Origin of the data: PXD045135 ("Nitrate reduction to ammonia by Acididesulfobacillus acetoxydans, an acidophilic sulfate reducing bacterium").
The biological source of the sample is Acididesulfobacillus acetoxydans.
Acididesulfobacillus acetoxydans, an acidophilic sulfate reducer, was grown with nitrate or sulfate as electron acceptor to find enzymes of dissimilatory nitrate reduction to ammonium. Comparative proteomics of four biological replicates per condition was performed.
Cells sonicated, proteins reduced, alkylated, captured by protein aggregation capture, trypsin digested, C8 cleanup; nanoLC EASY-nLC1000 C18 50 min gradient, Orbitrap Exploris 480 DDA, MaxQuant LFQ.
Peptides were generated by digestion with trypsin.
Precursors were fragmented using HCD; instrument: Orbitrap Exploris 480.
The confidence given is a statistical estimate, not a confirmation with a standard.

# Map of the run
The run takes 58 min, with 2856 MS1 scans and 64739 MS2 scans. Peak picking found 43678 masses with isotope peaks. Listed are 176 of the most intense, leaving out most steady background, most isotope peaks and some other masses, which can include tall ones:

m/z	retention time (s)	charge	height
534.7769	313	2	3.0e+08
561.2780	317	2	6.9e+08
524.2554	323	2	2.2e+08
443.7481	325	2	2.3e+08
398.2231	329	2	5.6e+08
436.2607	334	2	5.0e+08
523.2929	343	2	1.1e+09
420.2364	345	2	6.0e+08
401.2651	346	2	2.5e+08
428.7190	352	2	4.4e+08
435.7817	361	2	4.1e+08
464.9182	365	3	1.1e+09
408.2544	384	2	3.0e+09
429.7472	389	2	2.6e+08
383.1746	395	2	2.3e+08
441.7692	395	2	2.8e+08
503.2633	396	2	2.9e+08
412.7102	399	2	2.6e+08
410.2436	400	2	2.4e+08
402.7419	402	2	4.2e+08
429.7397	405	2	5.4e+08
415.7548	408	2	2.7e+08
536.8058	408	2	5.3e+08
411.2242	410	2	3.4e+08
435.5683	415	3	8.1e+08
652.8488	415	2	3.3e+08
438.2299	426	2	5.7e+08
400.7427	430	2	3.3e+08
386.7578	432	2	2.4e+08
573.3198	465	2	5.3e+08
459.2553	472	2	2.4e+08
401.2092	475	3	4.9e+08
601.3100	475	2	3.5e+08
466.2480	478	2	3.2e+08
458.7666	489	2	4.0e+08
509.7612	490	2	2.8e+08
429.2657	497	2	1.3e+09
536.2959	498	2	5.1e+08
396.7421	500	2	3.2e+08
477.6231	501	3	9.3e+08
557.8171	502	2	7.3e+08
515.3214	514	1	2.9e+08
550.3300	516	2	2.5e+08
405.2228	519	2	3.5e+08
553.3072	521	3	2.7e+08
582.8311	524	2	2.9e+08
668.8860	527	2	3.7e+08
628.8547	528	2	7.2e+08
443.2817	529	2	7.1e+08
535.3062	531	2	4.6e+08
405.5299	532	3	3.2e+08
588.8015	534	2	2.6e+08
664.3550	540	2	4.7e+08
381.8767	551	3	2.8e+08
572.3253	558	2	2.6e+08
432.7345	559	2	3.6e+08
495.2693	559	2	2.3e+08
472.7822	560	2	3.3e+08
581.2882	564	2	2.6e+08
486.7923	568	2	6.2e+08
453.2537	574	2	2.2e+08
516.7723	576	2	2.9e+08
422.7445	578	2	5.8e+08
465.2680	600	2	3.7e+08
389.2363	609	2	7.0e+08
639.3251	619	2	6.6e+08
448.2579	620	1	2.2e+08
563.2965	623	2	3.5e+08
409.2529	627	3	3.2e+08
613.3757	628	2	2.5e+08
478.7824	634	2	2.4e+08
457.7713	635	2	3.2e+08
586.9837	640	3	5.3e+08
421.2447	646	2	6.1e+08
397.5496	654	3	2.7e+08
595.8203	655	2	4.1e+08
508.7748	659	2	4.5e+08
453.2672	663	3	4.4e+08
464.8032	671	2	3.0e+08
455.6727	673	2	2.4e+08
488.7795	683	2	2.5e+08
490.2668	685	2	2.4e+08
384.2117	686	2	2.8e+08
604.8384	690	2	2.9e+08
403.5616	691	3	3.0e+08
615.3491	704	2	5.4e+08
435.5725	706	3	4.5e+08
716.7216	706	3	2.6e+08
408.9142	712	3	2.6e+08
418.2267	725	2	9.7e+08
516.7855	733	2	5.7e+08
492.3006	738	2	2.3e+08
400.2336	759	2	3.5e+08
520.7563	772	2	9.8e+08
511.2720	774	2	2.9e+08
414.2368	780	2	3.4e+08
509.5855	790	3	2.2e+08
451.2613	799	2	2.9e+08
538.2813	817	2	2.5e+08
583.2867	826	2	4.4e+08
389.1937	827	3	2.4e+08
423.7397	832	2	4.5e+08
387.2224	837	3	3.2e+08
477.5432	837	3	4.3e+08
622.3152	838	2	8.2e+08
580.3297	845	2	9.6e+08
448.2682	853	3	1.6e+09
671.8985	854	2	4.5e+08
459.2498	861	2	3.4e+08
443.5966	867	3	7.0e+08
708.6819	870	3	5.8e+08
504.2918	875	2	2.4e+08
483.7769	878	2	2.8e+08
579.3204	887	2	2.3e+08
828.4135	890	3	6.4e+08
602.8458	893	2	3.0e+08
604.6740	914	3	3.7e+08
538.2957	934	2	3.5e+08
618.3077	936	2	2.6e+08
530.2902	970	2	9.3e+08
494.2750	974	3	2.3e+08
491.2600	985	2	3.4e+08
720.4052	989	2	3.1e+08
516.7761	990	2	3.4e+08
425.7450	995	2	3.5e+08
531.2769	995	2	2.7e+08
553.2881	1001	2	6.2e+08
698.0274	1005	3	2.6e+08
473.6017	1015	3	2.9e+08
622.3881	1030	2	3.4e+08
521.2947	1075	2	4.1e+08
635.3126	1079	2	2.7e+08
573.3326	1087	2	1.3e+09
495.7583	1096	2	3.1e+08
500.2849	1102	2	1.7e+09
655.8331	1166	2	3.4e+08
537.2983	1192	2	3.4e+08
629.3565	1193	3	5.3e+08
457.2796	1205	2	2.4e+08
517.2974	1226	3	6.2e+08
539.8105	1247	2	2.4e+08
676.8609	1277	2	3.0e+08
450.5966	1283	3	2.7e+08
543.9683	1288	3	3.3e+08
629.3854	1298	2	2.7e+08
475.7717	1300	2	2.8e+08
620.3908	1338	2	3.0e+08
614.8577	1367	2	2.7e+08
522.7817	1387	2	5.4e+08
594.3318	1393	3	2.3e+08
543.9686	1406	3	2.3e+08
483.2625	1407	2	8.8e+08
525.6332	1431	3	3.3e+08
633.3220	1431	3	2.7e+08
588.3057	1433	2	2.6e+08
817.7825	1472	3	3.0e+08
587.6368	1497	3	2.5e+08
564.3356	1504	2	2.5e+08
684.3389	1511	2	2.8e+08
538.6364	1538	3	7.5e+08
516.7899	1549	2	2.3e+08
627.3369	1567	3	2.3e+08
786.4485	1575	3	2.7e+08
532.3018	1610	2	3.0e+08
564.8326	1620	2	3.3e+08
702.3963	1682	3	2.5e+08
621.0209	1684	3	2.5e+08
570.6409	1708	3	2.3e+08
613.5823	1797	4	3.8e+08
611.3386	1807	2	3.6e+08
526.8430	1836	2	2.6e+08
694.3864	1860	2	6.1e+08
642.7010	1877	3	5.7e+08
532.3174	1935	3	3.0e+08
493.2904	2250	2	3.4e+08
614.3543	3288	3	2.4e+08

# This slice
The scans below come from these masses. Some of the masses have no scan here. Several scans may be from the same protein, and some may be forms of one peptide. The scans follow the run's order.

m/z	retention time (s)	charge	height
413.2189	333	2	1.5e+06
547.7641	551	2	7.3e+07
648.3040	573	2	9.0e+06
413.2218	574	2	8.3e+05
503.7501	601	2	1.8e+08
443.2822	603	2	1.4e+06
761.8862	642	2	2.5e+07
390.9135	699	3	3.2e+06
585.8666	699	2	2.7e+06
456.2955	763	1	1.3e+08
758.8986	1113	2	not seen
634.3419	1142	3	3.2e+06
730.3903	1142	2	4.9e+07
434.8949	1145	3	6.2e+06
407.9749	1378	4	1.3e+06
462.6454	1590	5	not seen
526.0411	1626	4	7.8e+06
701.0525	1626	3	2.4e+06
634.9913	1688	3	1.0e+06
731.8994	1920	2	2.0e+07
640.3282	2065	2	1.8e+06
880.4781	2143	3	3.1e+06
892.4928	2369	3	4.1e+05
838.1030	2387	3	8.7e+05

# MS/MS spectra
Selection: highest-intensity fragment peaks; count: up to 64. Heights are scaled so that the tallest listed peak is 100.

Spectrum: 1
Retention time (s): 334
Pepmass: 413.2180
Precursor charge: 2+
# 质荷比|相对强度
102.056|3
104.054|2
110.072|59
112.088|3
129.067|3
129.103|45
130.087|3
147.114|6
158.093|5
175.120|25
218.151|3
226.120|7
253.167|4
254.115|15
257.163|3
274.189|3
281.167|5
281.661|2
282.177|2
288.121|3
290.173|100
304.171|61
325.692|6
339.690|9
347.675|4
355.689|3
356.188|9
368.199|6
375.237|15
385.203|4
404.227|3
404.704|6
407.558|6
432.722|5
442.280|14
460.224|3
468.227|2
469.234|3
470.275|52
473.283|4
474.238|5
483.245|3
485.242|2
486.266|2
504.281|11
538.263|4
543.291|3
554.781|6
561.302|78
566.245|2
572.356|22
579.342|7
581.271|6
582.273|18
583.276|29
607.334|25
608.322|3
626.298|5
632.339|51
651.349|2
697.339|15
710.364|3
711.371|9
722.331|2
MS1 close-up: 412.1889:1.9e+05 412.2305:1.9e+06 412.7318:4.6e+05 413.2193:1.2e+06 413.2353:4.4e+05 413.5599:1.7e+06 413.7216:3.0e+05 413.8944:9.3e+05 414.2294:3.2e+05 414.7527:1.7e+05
Ranked matches: {"KAYNMAK": "90%"}
Assigned peaks:
104.05  immonium M
129.10  y(1)-H2O
130.09  y(1)-NH3
147.11  y(1)
218.15  y(2)
404.70  parent-NH3++
460.22  b(4)-NH3
626.30  y(5)
697.34  y(6)

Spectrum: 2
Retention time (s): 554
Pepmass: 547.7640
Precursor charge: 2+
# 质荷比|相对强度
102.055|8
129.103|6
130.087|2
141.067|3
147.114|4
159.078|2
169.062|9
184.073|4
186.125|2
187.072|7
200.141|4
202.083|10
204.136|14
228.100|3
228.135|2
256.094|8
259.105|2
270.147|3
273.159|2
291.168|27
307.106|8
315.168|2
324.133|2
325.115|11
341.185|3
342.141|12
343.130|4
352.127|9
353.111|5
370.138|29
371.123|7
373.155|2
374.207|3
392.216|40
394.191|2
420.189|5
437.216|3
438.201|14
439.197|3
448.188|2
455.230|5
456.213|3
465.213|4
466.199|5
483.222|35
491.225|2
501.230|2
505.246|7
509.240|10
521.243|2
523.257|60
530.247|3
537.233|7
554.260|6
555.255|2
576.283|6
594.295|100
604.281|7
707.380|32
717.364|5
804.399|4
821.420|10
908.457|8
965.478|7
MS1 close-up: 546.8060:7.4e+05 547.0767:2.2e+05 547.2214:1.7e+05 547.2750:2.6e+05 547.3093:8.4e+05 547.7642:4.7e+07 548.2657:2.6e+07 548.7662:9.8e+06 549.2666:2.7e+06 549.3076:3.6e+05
Ranked matches: {"EGSNLAMTSGK": "99%"}
Assigned peaks:
102.06  a(1)
129.10  y(1)-H2O
130.09  y(1)-NH3
147.11  y(1)
159.08  a(2)
169.06  b(2)-H2O
184.07  internal-SN-H2O
186.13  y(2)-H2O
187.07  b(2)
200.14  internal-NL-CO
202.08  internal-SN
204.14  y(2)
228.14  internal-NL
256.09  b(3)-H2O
259.11  internal-GSN
273.16  y(3)-H2O
291.17  y(3)
315.17  internal-SNL
370.14  b(4)-H2O
371.12  b(4)-NH3
374.21  y(4)-H2O
392.22  y(4)
483.22  b(5)-H2O
501.23  b(5)
505.25  y(5)-H2O
523.26  y(5)
554.26  b(6)-H2O
576.28  y(6)-H2O
594.30  y(6)
707.38  y(7)
804.40  y(8)-NH3
821.42  y(8)
908.46  y(9)
965.48  y(10)

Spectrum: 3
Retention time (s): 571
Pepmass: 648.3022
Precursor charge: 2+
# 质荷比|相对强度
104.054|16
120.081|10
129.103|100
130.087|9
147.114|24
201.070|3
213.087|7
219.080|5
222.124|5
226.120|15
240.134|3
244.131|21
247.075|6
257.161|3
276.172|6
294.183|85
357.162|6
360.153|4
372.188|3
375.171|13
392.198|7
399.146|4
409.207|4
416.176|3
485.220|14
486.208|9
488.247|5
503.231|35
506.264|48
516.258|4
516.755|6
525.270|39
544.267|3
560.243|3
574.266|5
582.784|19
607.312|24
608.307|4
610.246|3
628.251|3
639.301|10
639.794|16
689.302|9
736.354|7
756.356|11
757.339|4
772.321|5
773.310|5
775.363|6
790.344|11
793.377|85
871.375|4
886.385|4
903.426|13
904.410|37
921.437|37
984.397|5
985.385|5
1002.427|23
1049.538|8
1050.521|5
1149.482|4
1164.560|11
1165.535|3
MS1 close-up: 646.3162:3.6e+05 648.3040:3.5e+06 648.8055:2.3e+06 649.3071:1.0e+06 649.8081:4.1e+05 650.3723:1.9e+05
Ranked matches: {"MDKQGETPDFK": "99%"}
Assigned peaks:
104.05  immonium M
120.08  immonium F
129.10  y(1)-H2O
130.09  y(1)-NH3
147.11  y(1)
213.09  internal-PD
219.08  a(2)
244.13  internal-DK
247.08  b(2)
257.16  internal-KQ
276.17  y(2)-H2O
294.18  y(2)
357.16  b(3)-H2O
372.19  internal-DKQ
375.17  b(3)
409.21  y(3)
485.22  b(4)-H2O
486.21  b(4)-NH3
503.23  b(4)
506.26  y(4)
516.76  y(9)-NH3++
525.27  y(9)++
574.27  y(10)-NH3++
582.78  y(10)++
607.31  y(5)
639.30  parent-H2O++
639.79  parent-NH3++
689.30  b(6)
736.35  y(6)
773.31  b(7)-NH3
775.36  y(7)-H2O
790.34  b(7)
793.38  y(7)
903.43  y(8)-H2O
904.41  y(8)-NH3
921.44  y(8)
1002.43  b(9)
1049.54  y(9)
1164.56  y(10)

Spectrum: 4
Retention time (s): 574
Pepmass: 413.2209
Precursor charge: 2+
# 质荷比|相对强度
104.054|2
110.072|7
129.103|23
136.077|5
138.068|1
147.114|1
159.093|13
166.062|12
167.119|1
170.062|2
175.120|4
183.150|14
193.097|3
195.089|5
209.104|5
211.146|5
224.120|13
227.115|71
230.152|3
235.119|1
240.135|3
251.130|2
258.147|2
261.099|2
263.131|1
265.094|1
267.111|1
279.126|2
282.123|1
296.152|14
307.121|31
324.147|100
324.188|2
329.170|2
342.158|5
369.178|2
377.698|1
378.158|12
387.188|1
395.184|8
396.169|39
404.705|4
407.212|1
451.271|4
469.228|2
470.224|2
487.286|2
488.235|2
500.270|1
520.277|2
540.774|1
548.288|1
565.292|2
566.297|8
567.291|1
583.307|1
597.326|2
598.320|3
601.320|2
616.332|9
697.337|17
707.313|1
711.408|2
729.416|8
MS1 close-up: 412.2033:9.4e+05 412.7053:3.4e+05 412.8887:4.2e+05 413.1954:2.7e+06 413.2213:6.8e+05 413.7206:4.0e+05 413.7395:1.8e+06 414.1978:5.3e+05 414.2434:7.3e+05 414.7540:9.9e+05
Ranked matches: {"KAYNMAK": "75%", "another sequence or form": "25%"}
Assigned peaks:
104.05  immonium M
129.10  y(1)-H2O
136.08  immonium Y
147.11  y(1)
404.71  parent-NH3++
697.34  y(6)

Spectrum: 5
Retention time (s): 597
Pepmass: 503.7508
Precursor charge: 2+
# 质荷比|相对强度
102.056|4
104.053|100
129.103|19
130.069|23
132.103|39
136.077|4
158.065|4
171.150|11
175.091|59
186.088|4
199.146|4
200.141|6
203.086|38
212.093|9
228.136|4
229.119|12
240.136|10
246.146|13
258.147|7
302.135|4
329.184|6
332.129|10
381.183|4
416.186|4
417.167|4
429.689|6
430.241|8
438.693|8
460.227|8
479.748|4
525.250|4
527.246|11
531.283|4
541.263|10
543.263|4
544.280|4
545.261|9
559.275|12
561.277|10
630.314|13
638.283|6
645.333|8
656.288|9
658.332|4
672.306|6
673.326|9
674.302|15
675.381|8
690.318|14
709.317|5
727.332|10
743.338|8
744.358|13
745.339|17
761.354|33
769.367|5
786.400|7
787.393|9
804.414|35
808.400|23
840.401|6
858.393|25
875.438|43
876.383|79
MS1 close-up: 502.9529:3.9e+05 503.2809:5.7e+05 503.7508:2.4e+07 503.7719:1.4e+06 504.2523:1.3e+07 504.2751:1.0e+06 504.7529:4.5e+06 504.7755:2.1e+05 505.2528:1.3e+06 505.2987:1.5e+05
Ranked matches: {"MAEKTEANL": "99%"}
Assigned peaks:
102.06  immonium E
104.05  immonium M
132.10  y(1)
175.09  a(2)
186.09  internal-AN
203.09  b(2)
228.14  y(2)-H2O
229.12  y(2)-NH3
240.14  internal-EK-H2O
246.15  y(2)
258.15  internal-EK
302.14  internal-TEA
329.18  y(6)-H2O++
332.13  b(3)
381.18  b(7)++
429.69  b(8)-NH3++
460.23  b(4)
543.26  b(5)-H2O
561.28  b(5)
672.31  b(6)-H2O
690.32  b(6)
743.34  b(7)-H2O
761.35  b(7)
786.40  y(7)-H2O
787.39  y(7)-NH3
804.41  y(7)

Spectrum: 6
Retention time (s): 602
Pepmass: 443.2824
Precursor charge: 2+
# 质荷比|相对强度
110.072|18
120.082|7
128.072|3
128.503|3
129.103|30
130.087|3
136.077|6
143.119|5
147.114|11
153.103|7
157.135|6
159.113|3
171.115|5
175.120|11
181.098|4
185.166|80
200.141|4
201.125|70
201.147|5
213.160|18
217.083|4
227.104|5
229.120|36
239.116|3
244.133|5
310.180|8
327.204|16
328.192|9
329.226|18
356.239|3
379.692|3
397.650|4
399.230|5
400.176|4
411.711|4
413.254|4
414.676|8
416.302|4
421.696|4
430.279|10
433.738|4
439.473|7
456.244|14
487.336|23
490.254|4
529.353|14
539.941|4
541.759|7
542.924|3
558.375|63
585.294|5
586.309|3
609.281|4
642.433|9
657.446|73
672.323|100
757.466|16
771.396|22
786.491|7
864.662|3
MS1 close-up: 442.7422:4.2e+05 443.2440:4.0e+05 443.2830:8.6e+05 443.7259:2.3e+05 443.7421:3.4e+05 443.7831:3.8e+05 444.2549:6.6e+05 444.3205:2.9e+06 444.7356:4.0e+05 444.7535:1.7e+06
Ranked matches: {"DIVAALRK": "70%", "another sequence or form": "30%"}
Assigned peaks:
129.10  y(1)-H2O
130.09  y(1)-NH3
147.11  y(1)
201.13  a(2)
229.12  b(2)
310.18  b(3)-H2O
328.19  b(3)
329.23  y(6)++
399.23  b(4)
416.30  y(3)
487.34  y(4)
558.38  y(5)
657.45  y(6)

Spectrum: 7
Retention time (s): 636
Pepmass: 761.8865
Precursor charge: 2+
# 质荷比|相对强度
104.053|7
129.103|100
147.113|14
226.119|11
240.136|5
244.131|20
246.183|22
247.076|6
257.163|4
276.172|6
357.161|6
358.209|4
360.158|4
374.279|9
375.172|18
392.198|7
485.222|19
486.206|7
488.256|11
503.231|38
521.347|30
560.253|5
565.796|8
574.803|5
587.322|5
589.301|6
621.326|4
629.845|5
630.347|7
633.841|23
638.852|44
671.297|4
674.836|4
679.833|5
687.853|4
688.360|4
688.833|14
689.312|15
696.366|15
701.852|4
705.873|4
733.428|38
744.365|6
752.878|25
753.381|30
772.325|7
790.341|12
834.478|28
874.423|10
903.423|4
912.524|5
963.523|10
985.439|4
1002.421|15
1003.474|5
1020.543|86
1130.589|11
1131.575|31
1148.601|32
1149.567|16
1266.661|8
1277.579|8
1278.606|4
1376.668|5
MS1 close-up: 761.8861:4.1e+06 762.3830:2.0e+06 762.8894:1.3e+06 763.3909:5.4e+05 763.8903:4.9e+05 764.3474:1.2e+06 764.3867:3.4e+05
Against scan 3, this peptide measures about 227.17 Da heavier. The peaks in common include that scan's b(2), b(3), b(4), b(7), b(9) and y(1). Shifted by that mass: scan 3's y(2) to 521.35 (y(4) here), y(4) to 733.43 (y(6) here), y(5) to 834.48 (y(7) here), y(6) to 963.52 (y(8) here), y(7) to 1020.54 (y(9) here).
Ranked matches: {"MDKQGETPDFKVK": "99%"}
Assigned peaks:
104.05  immonium M
129.10  y(1)-H2O
147.11  y(1)
244.13  internal-DK
246.18  y(2)
247.08  b(2)
257.16  internal-KQ
276.17  internal-FK
357.16  b(3)-H2O
358.21  y(6)-H2O++
360.16  internal-PDF
374.28  y(3)
375.17  b(3)
485.22  b(4)-H2O
486.21  b(4)-NH3
488.26  internal-PDFK
503.23  b(4)
521.35  y(4)
560.25  b(5)
565.80  y(10)-H2O++
574.80  y(10)++
587.32  internal-PDFKV
629.85  y(11)-H2O++
630.35  y(11)-H2O++ isotope
638.85  y(11)++
679.83  b(12)-H2O++
687.85  y(12)-NH3++
688.36  y(12)-NH3++ isotope
688.83  b(12)++
696.37  y(12)++
733.43  y(6)
752.88  parent-H2O++
753.38  parent-H2O++ isotope
790.34  b(7)
834.48  y(7)
963.52  y(8)
1002.42  b(9)
1020.54  y(9)
1130.59  y(10)-H2O
1131.58  y(10)-NH3
1148.60  y(10)
1277.58  b(11)
1376.67  b(12)

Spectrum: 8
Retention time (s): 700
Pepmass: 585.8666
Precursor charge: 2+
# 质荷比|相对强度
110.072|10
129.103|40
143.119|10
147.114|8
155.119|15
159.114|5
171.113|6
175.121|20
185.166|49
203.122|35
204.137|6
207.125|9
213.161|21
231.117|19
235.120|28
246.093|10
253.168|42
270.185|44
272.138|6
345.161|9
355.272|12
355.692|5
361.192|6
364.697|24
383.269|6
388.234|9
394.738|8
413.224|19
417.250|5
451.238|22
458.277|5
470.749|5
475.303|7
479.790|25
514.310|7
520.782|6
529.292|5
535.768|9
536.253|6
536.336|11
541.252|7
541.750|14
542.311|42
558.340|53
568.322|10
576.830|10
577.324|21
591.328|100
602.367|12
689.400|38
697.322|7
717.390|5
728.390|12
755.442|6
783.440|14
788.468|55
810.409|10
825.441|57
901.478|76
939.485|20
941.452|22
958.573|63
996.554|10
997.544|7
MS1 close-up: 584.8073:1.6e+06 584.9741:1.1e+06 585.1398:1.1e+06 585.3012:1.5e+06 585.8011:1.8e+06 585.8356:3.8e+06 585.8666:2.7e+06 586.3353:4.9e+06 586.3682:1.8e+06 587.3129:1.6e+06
Ranked matches: {"VIGIVSGKGGVGK": "99%"}
Assigned peaks:
129.10  y(1)-H2O
147.11  y(1)
185.17  a(2)
204.14  y(2)
213.16  b(2)
270.19  b(3)
355.27  a(4)
383.27  b(4)
394.74  y(9)++
417.25  y(5)
475.30  b(11)-H2O++
479.79  y(11)++
536.34  y(12)++
602.37  y(7)
689.40  y(8)
788.47  y(9)
958.57  y(11)
Probably co-isolated: LRPSLSEVNR, charge 2, m/z 585.84; its peaks: y(1) 175.12, y(3) 388.23, y(6) 717.39, b(7) 783.44, y(8) 901.48, b(9) 996.55

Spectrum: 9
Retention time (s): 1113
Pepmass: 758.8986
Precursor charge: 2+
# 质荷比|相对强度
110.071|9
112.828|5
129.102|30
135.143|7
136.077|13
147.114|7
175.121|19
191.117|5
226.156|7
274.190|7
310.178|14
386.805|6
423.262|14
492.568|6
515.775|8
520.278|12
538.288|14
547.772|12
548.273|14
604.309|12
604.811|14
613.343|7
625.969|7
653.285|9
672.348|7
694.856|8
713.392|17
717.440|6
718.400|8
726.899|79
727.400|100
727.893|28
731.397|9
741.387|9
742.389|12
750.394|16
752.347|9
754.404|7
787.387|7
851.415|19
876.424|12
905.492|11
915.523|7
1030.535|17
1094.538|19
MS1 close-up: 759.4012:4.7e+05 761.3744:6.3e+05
Ranked matches: {"M(ox)RDSFVVKDLYK": "99%"}
Assigned peaks:
129.10  y(1)-H2O
136.08  immonium Y
147.11  y(1)
310.18  y(2)
423.26  y(3)
520.28  y(4)-H2O
538.29  y(4)
547.77  b(9)++
548.27  b(9)++ isotope
604.31  b(10)++
604.81  b(10)++ isotope
726.90  parent-CH4SO++
727.40  parent-CH4SO++ isotope
750.39  parent-NH3++
752.35  b(6)
851.42  b(7)
1030.54  b(9)-CH4SO
1094.54  b(9)

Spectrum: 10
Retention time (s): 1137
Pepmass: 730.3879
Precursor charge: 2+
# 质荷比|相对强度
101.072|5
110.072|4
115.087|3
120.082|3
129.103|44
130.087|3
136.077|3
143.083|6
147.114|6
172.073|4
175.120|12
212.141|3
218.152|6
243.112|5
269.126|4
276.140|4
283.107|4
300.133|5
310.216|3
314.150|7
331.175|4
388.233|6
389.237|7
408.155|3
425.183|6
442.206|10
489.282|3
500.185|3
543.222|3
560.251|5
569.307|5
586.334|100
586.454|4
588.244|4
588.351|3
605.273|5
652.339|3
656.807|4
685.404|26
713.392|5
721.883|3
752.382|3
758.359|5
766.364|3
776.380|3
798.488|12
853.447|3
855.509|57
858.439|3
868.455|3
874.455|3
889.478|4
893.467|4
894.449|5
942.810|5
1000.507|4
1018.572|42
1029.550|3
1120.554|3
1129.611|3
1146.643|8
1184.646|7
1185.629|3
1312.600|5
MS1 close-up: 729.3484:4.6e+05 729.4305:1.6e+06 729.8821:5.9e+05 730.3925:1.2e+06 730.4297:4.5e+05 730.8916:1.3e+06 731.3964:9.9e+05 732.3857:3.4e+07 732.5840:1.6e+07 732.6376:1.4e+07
Ranked matches: {"AAGNQYGLVPVQSR": "99%"}
Assigned peaks:
101.07  immonium Q
115.09  a(2)
136.08  immonium Y
143.08  b(2)
172.07  internal-GN
175.12  y(1)
243.11  internal-NQ
300.13  internal-GNQ
310.22  internal-LVP
314.15  b(4)
425.18  b(5)-NH3
442.21  b(5)
489.28  y(4)
569.31  y(5)-NH3
586.33  y(5)
588.24  b(6)-NH3
605.27  b(6)
685.40  y(6)
721.88  parent-NH3++
758.36  b(8)-NH3
798.49  y(7)
855.51  y(8)
874.46  b(9)
1018.57  y(9)
1129.61  y(10)-NH3
1146.64  y(10)

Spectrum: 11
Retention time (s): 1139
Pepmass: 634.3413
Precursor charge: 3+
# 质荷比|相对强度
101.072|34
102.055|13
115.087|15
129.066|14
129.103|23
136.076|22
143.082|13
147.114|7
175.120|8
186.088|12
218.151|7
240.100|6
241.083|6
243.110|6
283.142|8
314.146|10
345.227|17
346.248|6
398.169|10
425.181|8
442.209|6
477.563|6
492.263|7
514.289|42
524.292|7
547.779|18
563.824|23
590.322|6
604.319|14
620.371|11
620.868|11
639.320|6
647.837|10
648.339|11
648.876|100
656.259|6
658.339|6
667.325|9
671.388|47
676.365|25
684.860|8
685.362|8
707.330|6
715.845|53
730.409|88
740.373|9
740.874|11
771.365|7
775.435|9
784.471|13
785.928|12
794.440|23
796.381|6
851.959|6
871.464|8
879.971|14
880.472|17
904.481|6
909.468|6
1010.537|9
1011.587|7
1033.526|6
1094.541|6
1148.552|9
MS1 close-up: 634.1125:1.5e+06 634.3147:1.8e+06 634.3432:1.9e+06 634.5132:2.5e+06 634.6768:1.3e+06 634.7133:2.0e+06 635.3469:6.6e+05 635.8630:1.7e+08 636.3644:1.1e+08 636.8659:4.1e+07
Compared with scan 10, the neutral mass is about 441.24 Da heavier. Recurring here: scan 10's b(2), b(4), b(5) and y(1).
Ranked matches: {"AAGNQYGLVPVQSRDGIR": "99%"}
Assigned peaks:
101.07  immonium Q
115.09  a(2)
129.07  internal-AG
136.08  immonium Y
143.08  b(2)
175.12  y(1)
243.11  internal-NQ
314.15  b(4)
345.23  y(3)
425.18  b(5)-NH3
442.21  b(5)
514.29  y(9)++
563.82  y(10)++
620.37  y(11)++
620.87  y(11)++ isotope
648.88  y(12)++
730.41  y(13)++
785.93  y(14)-NH3++
794.44  y(14)++
871.46  y(16)-NH3++
879.97  y(16)++
880.47  y(16)++ isotope
1010.54  y(9)-NH3
Probably co-isolated: YGKFHYLGQLSGQEQPGQDEEVSQDKAK, charge 5, m/z 634.11; its peaks: y(1) 147.11, y(2) 218.15, y(3) 346.25, y(6) 676.37, y(7) 775.44, b(6) 796.38, y(8) 904.48, b(7) 909.47, y(9) 1033.53, b(9) 1094.54, y(10) 1148.55

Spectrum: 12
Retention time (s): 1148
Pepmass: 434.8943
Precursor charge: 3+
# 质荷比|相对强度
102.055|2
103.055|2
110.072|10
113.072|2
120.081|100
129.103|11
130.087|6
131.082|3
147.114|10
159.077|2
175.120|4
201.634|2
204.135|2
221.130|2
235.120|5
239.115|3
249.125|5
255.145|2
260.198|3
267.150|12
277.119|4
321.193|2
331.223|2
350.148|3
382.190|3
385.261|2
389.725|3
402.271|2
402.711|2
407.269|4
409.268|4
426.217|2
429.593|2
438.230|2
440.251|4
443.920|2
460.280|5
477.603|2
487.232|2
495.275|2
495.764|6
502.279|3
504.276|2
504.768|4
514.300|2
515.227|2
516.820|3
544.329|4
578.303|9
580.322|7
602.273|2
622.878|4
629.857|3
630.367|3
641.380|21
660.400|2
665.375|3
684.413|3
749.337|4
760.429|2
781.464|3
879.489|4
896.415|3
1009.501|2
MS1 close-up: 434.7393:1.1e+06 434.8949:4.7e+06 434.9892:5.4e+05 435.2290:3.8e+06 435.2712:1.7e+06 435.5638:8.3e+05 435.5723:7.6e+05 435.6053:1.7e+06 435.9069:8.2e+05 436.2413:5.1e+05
Ranked matches: {"FFETHPHFLK": "99%"}
Assigned peaks:
102.06  immonium E
110.07  immonium H
120.08  immonium F
129.10  y(1)-H2O
130.09  y(1)-NH3
147.11  y(1)
204.14  y(3)++
235.12  internal-HP
239.12  internal-TH
249.13  internal-FE-CO
260.20  y(2)
267.15  a(2)
277.12  internal-FE
321.19  y(5)++
382.19  internal-PHF
389.73  y(6)++
407.27  y(3)
440.25  y(7)++
495.28  internal-PHFL
495.76  y(8)-H2O++
504.77  y(8)++
515.23  internal-FETH
544.33  y(4)
578.30  y(9)++
641.38  y(5)
879.49  y(7)
896.42  b(7)

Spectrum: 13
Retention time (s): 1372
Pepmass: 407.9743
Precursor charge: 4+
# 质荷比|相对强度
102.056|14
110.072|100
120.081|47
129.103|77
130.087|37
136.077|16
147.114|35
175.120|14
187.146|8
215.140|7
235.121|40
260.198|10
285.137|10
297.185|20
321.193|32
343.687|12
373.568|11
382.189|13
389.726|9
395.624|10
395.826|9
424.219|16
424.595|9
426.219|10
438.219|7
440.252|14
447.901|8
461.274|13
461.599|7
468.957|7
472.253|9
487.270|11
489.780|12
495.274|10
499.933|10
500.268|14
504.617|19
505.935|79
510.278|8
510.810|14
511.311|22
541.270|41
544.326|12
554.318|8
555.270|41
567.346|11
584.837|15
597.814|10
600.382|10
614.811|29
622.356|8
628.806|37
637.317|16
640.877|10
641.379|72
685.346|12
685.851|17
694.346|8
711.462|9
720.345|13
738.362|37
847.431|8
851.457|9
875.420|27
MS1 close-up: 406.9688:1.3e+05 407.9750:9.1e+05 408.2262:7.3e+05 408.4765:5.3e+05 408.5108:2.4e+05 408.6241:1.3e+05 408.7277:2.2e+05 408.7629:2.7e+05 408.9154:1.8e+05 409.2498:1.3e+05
Compared with scan 12, this peptide measures about 326.21 Da heavier. The peaks in common include scan 12's y(1), y(2), y(4), y(5), y(5)++, y(6)++ and y(7)++.
Ranked matches: {"LGRFFETHPHFLK": "99%"}
Assigned peaks:
102.06  immonium E
110.07  immonium H
120.08  immonium F
129.10  y(1)-H2O
130.09  y(1)-NH3
147.11  y(1)
260.20  y(2)
321.19  y(5)++
382.19  internal-PHF
389.73  y(6)++
440.25  y(7)++
495.27  internal-PHFL
505.94  y(12)+++
544.33  y(4)
641.38  y(5)
685.35  b(11)++
685.85  b(11)++ isotope

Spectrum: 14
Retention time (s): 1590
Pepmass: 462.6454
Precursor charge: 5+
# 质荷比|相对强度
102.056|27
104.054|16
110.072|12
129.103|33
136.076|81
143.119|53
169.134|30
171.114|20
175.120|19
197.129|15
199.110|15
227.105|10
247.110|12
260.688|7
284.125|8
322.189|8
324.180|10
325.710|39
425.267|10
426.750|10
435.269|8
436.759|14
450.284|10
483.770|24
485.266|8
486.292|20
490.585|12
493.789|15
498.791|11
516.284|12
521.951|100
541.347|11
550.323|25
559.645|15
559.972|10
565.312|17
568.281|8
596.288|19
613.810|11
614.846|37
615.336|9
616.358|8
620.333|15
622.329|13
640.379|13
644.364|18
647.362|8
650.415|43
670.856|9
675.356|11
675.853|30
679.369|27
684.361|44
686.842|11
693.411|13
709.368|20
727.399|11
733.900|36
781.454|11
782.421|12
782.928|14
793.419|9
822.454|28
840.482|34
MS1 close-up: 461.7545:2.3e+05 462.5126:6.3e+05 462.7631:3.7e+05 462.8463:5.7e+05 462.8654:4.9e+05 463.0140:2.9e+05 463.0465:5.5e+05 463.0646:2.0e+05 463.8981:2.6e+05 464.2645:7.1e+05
Ranked matches: {"EYLAHLIPEGGYNAMPKLHR": "99%"}
Assigned peaks:
102.06  a(1)
104.05  immonium M
110.07  immonium H
136.08  immonium Y
175.12  y(1)
284.13  internal-PEG
322.19  internal-LAH
325.71  y(5)++
425.27  y(3)
426.75  y(7)++
483.77  y(8)++
490.59  y(13)+++
565.31  y(9)++
596.29  b(5)-H2O
613.81  y(11)-NH3++
622.33  y(11)++
650.42  y(5)
686.84  y(12)++
709.37  b(6)-H2O
727.40  y(19)+++
781.45  y(6)
822.45  b(7)-H2O

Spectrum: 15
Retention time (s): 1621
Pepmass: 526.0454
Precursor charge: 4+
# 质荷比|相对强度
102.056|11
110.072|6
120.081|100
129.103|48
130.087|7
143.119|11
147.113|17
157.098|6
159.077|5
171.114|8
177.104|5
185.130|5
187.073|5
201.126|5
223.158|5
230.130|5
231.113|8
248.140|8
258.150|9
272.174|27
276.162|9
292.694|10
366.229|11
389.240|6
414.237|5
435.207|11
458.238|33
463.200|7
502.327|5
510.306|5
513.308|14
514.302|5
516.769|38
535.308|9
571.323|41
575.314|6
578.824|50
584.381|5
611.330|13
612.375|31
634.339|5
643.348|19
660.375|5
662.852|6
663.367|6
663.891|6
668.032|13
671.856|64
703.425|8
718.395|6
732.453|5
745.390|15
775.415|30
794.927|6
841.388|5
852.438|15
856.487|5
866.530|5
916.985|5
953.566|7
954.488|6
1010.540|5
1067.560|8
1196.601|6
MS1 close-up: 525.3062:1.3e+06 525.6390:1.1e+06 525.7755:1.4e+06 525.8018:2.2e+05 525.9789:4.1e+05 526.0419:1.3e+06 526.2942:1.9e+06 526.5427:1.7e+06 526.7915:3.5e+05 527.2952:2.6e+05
Ranked matches: {"VGLKDVFGESGRPQELLEK": "90%"}
Assigned peaks:
102.06  immonium E
120.08  immonium F
129.10  a(2)
130.09  y(1)-NH3
143.12  internal-GL-CO
147.11  y(1)
157.10  b(2)
159.08  internal-GE-CO
171.11  internal-GL
187.07  internal-GE
258.15  y(2)-H2O
276.16  y(2)
389.24  y(3)
414.24  internal-GLKD
502.33  y(4)
513.31  b(5)
516.77  b(10)++
535.31  y(9)++
578.82  y(10)++
584.38  a(6)
611.33  y(16)+++
612.38  b(6)
634.34  y(11)-H2O++
643.35  y(11)++
662.85  b(13)-H2O++
668.03  y(18)+++
671.86  b(13)++
745.39  y(13)++
794.93  y(14)++
852.44  y(15)++
856.49  y(7)

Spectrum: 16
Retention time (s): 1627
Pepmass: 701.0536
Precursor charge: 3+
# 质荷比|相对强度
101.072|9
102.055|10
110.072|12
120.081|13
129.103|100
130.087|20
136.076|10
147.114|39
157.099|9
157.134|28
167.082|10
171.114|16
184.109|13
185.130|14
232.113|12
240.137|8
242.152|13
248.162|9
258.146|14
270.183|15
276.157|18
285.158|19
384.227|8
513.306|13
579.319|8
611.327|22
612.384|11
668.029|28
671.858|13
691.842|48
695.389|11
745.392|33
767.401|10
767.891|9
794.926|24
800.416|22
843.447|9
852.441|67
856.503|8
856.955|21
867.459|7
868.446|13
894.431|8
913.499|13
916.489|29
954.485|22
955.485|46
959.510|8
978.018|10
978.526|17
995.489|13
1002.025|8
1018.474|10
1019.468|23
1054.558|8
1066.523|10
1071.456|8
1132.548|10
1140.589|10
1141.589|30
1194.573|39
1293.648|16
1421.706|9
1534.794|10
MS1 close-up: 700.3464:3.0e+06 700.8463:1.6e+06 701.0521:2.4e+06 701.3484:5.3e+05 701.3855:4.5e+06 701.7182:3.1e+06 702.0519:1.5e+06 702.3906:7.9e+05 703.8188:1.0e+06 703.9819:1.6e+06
Same neutral mass as scan 15, in a different charge state and at about the same time. Recurring here: scan 15's b(13)++, y(1), y(2), y(13)++, y(14)++, y(15)++, y(16)+++ and y(18)+++.
Ranked matches: {"VGLKDVFGESGRPQELLEK": "99%"}
Assigned peaks:
101.07  immonium Q
102.06  immonium E
120.08  immonium F
129.10  a(2)
130.09  y(1)-NH3
147.11  y(1)
157.10  b(2)
171.11  internal-GL
258.15  y(2)-H2O
270.18  b(3)
276.16  y(2)
513.31  b(5)
611.33  y(16)+++
668.03  y(18)+++
671.86  b(13)++
745.39  y(13)++
794.93  y(14)++
800.42  b(15)++
852.44  y(15)++
856.96  b(16)++
913.50  b(17)++
916.49  y(16)++
978.02  b(18)++
978.53  b(18)++ isotope
Probably co-isolated: LAGGVAVIQVGAATETEMKEK, charge 3, m/z 701.38; its peaks: b(2) 185.13, b(3) 242.15, y(7) 894.43, y(9) 1066.52, y(11) 1194.57, y(12) 1293.65, y(13) 1421.71, y(14) 1534.79

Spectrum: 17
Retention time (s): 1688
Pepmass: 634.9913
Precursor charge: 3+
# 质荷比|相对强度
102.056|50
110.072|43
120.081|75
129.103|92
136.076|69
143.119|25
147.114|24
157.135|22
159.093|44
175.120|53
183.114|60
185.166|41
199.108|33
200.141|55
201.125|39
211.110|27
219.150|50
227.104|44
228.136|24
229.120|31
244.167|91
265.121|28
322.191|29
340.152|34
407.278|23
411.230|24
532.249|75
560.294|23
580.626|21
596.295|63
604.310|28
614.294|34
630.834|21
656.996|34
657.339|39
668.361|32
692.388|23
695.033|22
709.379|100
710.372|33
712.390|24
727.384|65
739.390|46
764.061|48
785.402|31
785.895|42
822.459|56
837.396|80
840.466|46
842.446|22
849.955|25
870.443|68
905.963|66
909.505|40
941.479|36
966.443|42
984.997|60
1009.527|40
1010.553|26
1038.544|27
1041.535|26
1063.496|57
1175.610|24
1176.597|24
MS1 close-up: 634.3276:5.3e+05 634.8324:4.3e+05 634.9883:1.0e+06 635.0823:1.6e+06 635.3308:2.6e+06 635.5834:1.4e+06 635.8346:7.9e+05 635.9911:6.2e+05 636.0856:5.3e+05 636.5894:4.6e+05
Ranked matches: {"EYLAHLIPEGGYNAMPK": "99%"}
Assigned peaks:
102.06  a(1)
110.07  immonium H
129.10  y(1)-H2O
136.08  immonium Y
147.11  y(1)
244.17  y(2)
265.12  a(2)
322.19  internal-LAH
532.25  y(10)++
560.29  y(5)
596.30  b(5)-H2O
614.29  b(5)
709.38  b(6)-H2O
727.38  b(6)
822.46  b(7)-H2O
837.40  y(8)
840.47  b(7)
966.44  y(9)
1063.50  y(10)
Probably co-isolated: QVEVLSAAGLEHQHEGLASMFKR, charge 4, m/z 635.08; its peaks: y(1) 175.12, b(2) 228.14, y(5) 668.36, y(8) 909.51, y(9) 1038.54, y(10) 1175.61

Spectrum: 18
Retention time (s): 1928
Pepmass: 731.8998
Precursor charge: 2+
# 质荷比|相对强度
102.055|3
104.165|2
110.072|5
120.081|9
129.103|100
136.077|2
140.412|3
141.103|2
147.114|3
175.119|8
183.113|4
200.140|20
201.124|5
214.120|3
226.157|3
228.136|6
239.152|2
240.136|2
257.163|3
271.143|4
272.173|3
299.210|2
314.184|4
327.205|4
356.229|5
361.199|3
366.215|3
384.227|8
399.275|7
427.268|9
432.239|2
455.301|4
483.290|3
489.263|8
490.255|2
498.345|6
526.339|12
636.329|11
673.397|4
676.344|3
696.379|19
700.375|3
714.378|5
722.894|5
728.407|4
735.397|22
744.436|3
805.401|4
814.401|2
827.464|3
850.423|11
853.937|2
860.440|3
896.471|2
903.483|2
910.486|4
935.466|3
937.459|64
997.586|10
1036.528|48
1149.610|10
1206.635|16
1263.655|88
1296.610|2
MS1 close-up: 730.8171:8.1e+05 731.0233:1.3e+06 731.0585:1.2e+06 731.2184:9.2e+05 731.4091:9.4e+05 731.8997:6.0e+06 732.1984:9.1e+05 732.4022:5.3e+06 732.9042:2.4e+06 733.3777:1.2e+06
Ranked matches: {"AKGGLVSDVFGAWR": "99%"}
Assigned peaks:
120.08  immonium F
175.12  y(1)
183.11  b(2)-NH3
200.14  b(2)
228.14  internal-GGL
239.15  b(3)-H2O
240.14  b(3)-NH3
257.16  b(3)
314.18  b(4)
327.21  internal-GGLV
356.23  internal-KGGL
361.20  y(2)
399.28  a(5)
427.27  b(5)
432.24  y(3)
489.26  y(4)
498.35  a(6)
526.34  b(6)
636.33  y(5)
696.38  y(13)++
722.89  parent-H2O++
728.41  b(8)
735.40  y(6)
827.46  b(9)
850.42  y(7)
937.46  y(8)
1036.53  y(9)
1149.61  y(10)
1206.64  y(11)
1263.66  y(12)

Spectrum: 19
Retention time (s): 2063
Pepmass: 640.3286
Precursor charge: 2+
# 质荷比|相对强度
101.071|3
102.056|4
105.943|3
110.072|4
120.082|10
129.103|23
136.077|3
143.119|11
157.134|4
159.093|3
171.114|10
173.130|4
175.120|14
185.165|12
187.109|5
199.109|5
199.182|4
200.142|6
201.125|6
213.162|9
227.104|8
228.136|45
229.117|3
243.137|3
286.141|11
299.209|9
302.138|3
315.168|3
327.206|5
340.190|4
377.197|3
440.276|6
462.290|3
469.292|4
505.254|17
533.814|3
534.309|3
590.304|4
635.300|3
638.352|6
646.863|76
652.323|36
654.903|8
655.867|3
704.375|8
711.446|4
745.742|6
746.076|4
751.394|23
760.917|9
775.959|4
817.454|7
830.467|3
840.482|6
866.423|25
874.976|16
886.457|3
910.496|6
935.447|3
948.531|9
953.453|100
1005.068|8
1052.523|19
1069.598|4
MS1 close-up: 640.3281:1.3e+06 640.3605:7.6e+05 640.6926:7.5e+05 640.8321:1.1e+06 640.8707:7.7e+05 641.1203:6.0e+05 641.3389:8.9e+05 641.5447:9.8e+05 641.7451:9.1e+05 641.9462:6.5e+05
Ranked matches: {"GGLVSDVFGAW(ox)R": "90%"}
Assigned peaks:
120.08  immonium F
143.12  internal-GL-CO
159.09  immonium W
171.11  internal-GL
175.12  y(1)
185.17  internal-LV-CO
187.11  internal-VS
200.14  a(3)
213.16  internal-LV
228.14  b(3)
299.21  a(4)
302.14  internal-VSD
327.21  b(4)
377.20  y(2)
505.25  y(4)
635.30  y(5)-NH3
652.32  y(5)
751.39  y(6)
866.42  y(7)
935.45  y(8)-H2O
953.45  y(8)
1052.52  y(9)

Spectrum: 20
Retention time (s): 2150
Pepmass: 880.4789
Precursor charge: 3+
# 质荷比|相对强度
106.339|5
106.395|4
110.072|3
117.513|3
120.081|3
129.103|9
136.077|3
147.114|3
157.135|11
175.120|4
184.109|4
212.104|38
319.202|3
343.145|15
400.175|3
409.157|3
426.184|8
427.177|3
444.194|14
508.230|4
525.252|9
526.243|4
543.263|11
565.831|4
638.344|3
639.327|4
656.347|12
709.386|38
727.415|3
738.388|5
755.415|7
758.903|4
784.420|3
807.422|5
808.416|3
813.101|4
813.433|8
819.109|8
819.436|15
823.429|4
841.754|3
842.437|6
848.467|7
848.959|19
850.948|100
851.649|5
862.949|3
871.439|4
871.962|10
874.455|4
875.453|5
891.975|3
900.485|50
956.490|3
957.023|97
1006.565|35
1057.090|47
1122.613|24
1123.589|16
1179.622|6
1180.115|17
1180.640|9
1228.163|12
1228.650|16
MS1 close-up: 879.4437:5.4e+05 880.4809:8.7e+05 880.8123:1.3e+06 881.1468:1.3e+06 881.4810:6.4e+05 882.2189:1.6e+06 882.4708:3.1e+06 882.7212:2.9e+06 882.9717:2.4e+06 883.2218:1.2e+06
Ranked matches: {"ALPNMTVLVPADGTETRQMILAAAR": "90%"}
Assigned peaks:
157.14  a(2)
175.12  y(1)
184.11  internal-PN-CO
212.10  internal-PN
343.15  internal-PNM
444.19  internal-PNMT
543.26  internal-PNMTV
565.83  y(10)++
656.35  internal-PNMTVL
709.39  y(13)++
819.11  y(23)+++
823.43  b(8)-NH3
842.44  y(16)-NH3++
850.95  y(16)++
874.46  parent-H2O+++
875.45  b(17)-NH3++
891.98  y(17)-NH3++
900.49  y(17)++
957.02  y(18)++
1006.57  y(19)++
1057.09  y(20)++
1122.61  y(21)++
1179.62  y(22)++
1180.12  y(22)++ isotope
1228.16  y(23)++

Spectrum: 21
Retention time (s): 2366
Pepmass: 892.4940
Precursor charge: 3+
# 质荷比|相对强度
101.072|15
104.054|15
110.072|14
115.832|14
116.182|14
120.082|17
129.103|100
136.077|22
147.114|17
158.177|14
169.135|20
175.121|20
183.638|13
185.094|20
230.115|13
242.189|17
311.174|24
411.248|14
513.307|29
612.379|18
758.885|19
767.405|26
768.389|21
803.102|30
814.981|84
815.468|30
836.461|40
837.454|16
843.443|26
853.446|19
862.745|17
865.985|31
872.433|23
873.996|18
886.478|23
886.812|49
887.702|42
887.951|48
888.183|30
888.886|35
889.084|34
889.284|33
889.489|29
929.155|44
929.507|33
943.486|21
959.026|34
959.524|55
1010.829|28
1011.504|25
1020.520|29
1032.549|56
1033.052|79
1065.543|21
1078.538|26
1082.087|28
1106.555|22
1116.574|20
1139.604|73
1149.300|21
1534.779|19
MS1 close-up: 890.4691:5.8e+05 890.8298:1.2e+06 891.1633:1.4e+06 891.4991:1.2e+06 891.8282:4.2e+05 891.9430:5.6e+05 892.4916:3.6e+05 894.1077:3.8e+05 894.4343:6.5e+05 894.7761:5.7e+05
Compared with scan 15, this peptide measures about 574.31 Da heavier. Recurring here: that scan's b(5) and b(6). Moved by the same mass, divided by the ion's charge: that scan's y(10)++ to 865.99 (y(15)++ here), y(14)++ to 1082.09 (y(19)++ here), y(15)++ to 1139.60 (y(20)++ here).
Ranked matches: {"VGLKDVFGESGRPQELLEKFGLTR": "90%"}
Assigned peaks:
101.07  immonium Q
120.08  immonium F
129.10  a(2)
175.12  y(1)
242.19  a(3)
513.31  b(5)
612.38  b(6)
865.99  y(15)++
886.48  parent-H2O+++
886.81  parent-NH3+++
959.03  y(17)++
959.52  y(17)++ isotope
1032.55  b(10)
1033.05  b(19)-H2O++
1082.09  y(19)++
1139.60  y(20)++

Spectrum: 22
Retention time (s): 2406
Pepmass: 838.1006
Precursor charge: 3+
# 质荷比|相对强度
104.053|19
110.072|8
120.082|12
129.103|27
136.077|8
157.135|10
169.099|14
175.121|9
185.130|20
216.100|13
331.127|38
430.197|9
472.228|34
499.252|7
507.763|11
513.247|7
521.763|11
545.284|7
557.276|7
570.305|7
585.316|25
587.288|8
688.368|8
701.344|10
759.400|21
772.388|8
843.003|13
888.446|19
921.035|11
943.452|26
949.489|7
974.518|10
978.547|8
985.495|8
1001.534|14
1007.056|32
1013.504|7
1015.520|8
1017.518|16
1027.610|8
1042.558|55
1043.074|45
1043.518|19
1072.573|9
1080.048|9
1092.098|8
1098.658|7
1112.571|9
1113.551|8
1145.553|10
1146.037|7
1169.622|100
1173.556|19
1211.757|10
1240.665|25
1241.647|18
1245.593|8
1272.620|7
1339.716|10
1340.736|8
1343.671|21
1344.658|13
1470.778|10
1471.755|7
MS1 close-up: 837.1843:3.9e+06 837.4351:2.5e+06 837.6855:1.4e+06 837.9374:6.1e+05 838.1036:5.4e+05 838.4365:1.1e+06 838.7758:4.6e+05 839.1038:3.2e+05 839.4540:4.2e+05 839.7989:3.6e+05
Ranked matches: {"GRDAAVMANGVMVAPALEAAEELAR": "99%"}
Assigned peaks:
104.05  immonium M
157.14  internal-AL-CO
169.10  internal-AP
175.12  y(1)
185.13  internal-AL
472.23  b(10)++
513.25  b(11)-NH3++
521.76  b(11)++
570.31  b(6)
585.32  y(11)++
587.29  b(12)++
688.37  y(6)
701.34  b(7)
759.40  y(7)
772.39  b(8)
888.45  y(8)
943.45  b(10)
1001.53  y(9)
1072.57  y(10)
1169.62  y(11)
1173.56  b(12)
1240.67  y(12)
1272.62  b(13)
1339.72  y(13)
1343.67  b(14)
1470.78  y(14)

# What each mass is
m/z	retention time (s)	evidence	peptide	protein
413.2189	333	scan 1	KAYNMAK	Iron-sulfur cluster carrier protein (A0A8S0WNR6)
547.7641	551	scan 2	EGSNLAMTSGK	Protein FixC (A0A8S0VXG4)
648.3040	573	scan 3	MDKQGETPDFK	Iron-sulfur cluster carrier protein (A0A8S0WNR6)
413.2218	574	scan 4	KAYNMAK (uncertain)	Iron-sulfur cluster carrier protein (A0A8S0WNR6), if the peptide is right
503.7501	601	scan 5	MAEKTEANL	Iron-sulfur cluster carrier protein (A0A8S0WNR6)
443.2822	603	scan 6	DIVAALRK (uncertain)	Transketolase C-terminal/Pyruvate-ferredoxin oxidoreductase domain II (A0A8S0VVK4), if the peptide is right
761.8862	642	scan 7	MDKQGETPDFKVK	Iron-sulfur cluster carrier protein (A0A8S0WNR6)
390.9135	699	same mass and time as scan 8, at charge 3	VIGIVSGKGGVGK	Iron-sulfur cluster carrier protein (A0A8S0WNR6)
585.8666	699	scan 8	VIGIVSGKGGVGK	Iron-sulfur cluster carrier protein (A0A8S0WNR6)
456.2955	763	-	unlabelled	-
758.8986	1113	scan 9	M(ox)RDSFVVKDLYK	Protein FixC (A0A8S0VXG4)
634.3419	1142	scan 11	AAGNQYGLVPVQSRDGIR	Iron-sulfur cluster carrier protein (A0A8S0WNR6)
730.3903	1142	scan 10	AAGNQYGLVPVQSR	Iron-sulfur cluster carrier protein (A0A8S0WNR6)
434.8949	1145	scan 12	FFETHPHFLK	Protein FixC (A0A8S0VXG4)
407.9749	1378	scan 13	LGRFFETHPHFLK	Protein FixC (A0A8S0VXG4)
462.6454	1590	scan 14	EYLAHLIPEGGYNAMPKLHR	Protein FixC (A0A8S0VXG4)
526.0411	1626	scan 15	VGLKDVFGESGRPQELLEK	Transketolase C-terminal/Pyruvate-ferredoxin oxidoreductase domain II (A0A8S0VVK4)
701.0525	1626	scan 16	VGLKDVFGESGRPQELLEK	Transketolase C-terminal/Pyruvate-ferredoxin oxidoreductase domain II (A0A8S0VVK4)
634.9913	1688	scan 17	EYLAHLIPEGGYNAMPK	Protein FixC (A0A8S0VXG4)
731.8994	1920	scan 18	AKGGLVSDVFGAWR	Protein FixC (A0A8S0VXG4)
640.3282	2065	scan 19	GGLVSDVFGAW(ox)R	Protein FixC (A0A8S0VXG4)
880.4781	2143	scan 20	ALPNMTVLVPADGTETRQMILAAAR	Transketolase C-terminal/Pyruvate-ferredoxin oxidoreductase domain II (A0A8S0VVK4)
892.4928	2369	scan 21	VGLKDVFGESGRPQELLEKFGLTR	Transketolase C-terminal/Pyruvate-ferredoxin oxidoreductase domain II (A0A8S0VVK4)
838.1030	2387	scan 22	GRDAAVMANGVMVAPALEAAEELAR	Transketolase C-terminal/Pyruvate-ferredoxin oxidoreductase domain II (A0A8S0VVK4)

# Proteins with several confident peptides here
- Scans 1, 3, 5, 7, 8, 10 and 11: 7 peptides of Iron-sulfur cluster carrier protein (DEACI_2121, A0A8S0WNR6). These scans cover residues 1-13, 23-35, 75-92, 173-179 and 260-268 of its 268 residues. Scan 4 may belong here too.
- Scans 2, 9, 12, 13, 14, 17, 18 and 19: 8 peptides of Protein FixC (DEACI_2543, A0A8S0VXG4). These scans cover residues 275-294, 313-323, 350-361, 365-377 and 414-427 of its 431 residues.
- Scans 15, 16, 20, 21 and 22: 4 peptides of Transketolase C-terminal/Pyruvate-ferredoxin oxidoreductase domain II (DEACI_0330, A0A8S0VVK4). These scans cover residues 130-154, 189-213 and 275-298 of its 313 residues. Scan 6 may belong here too.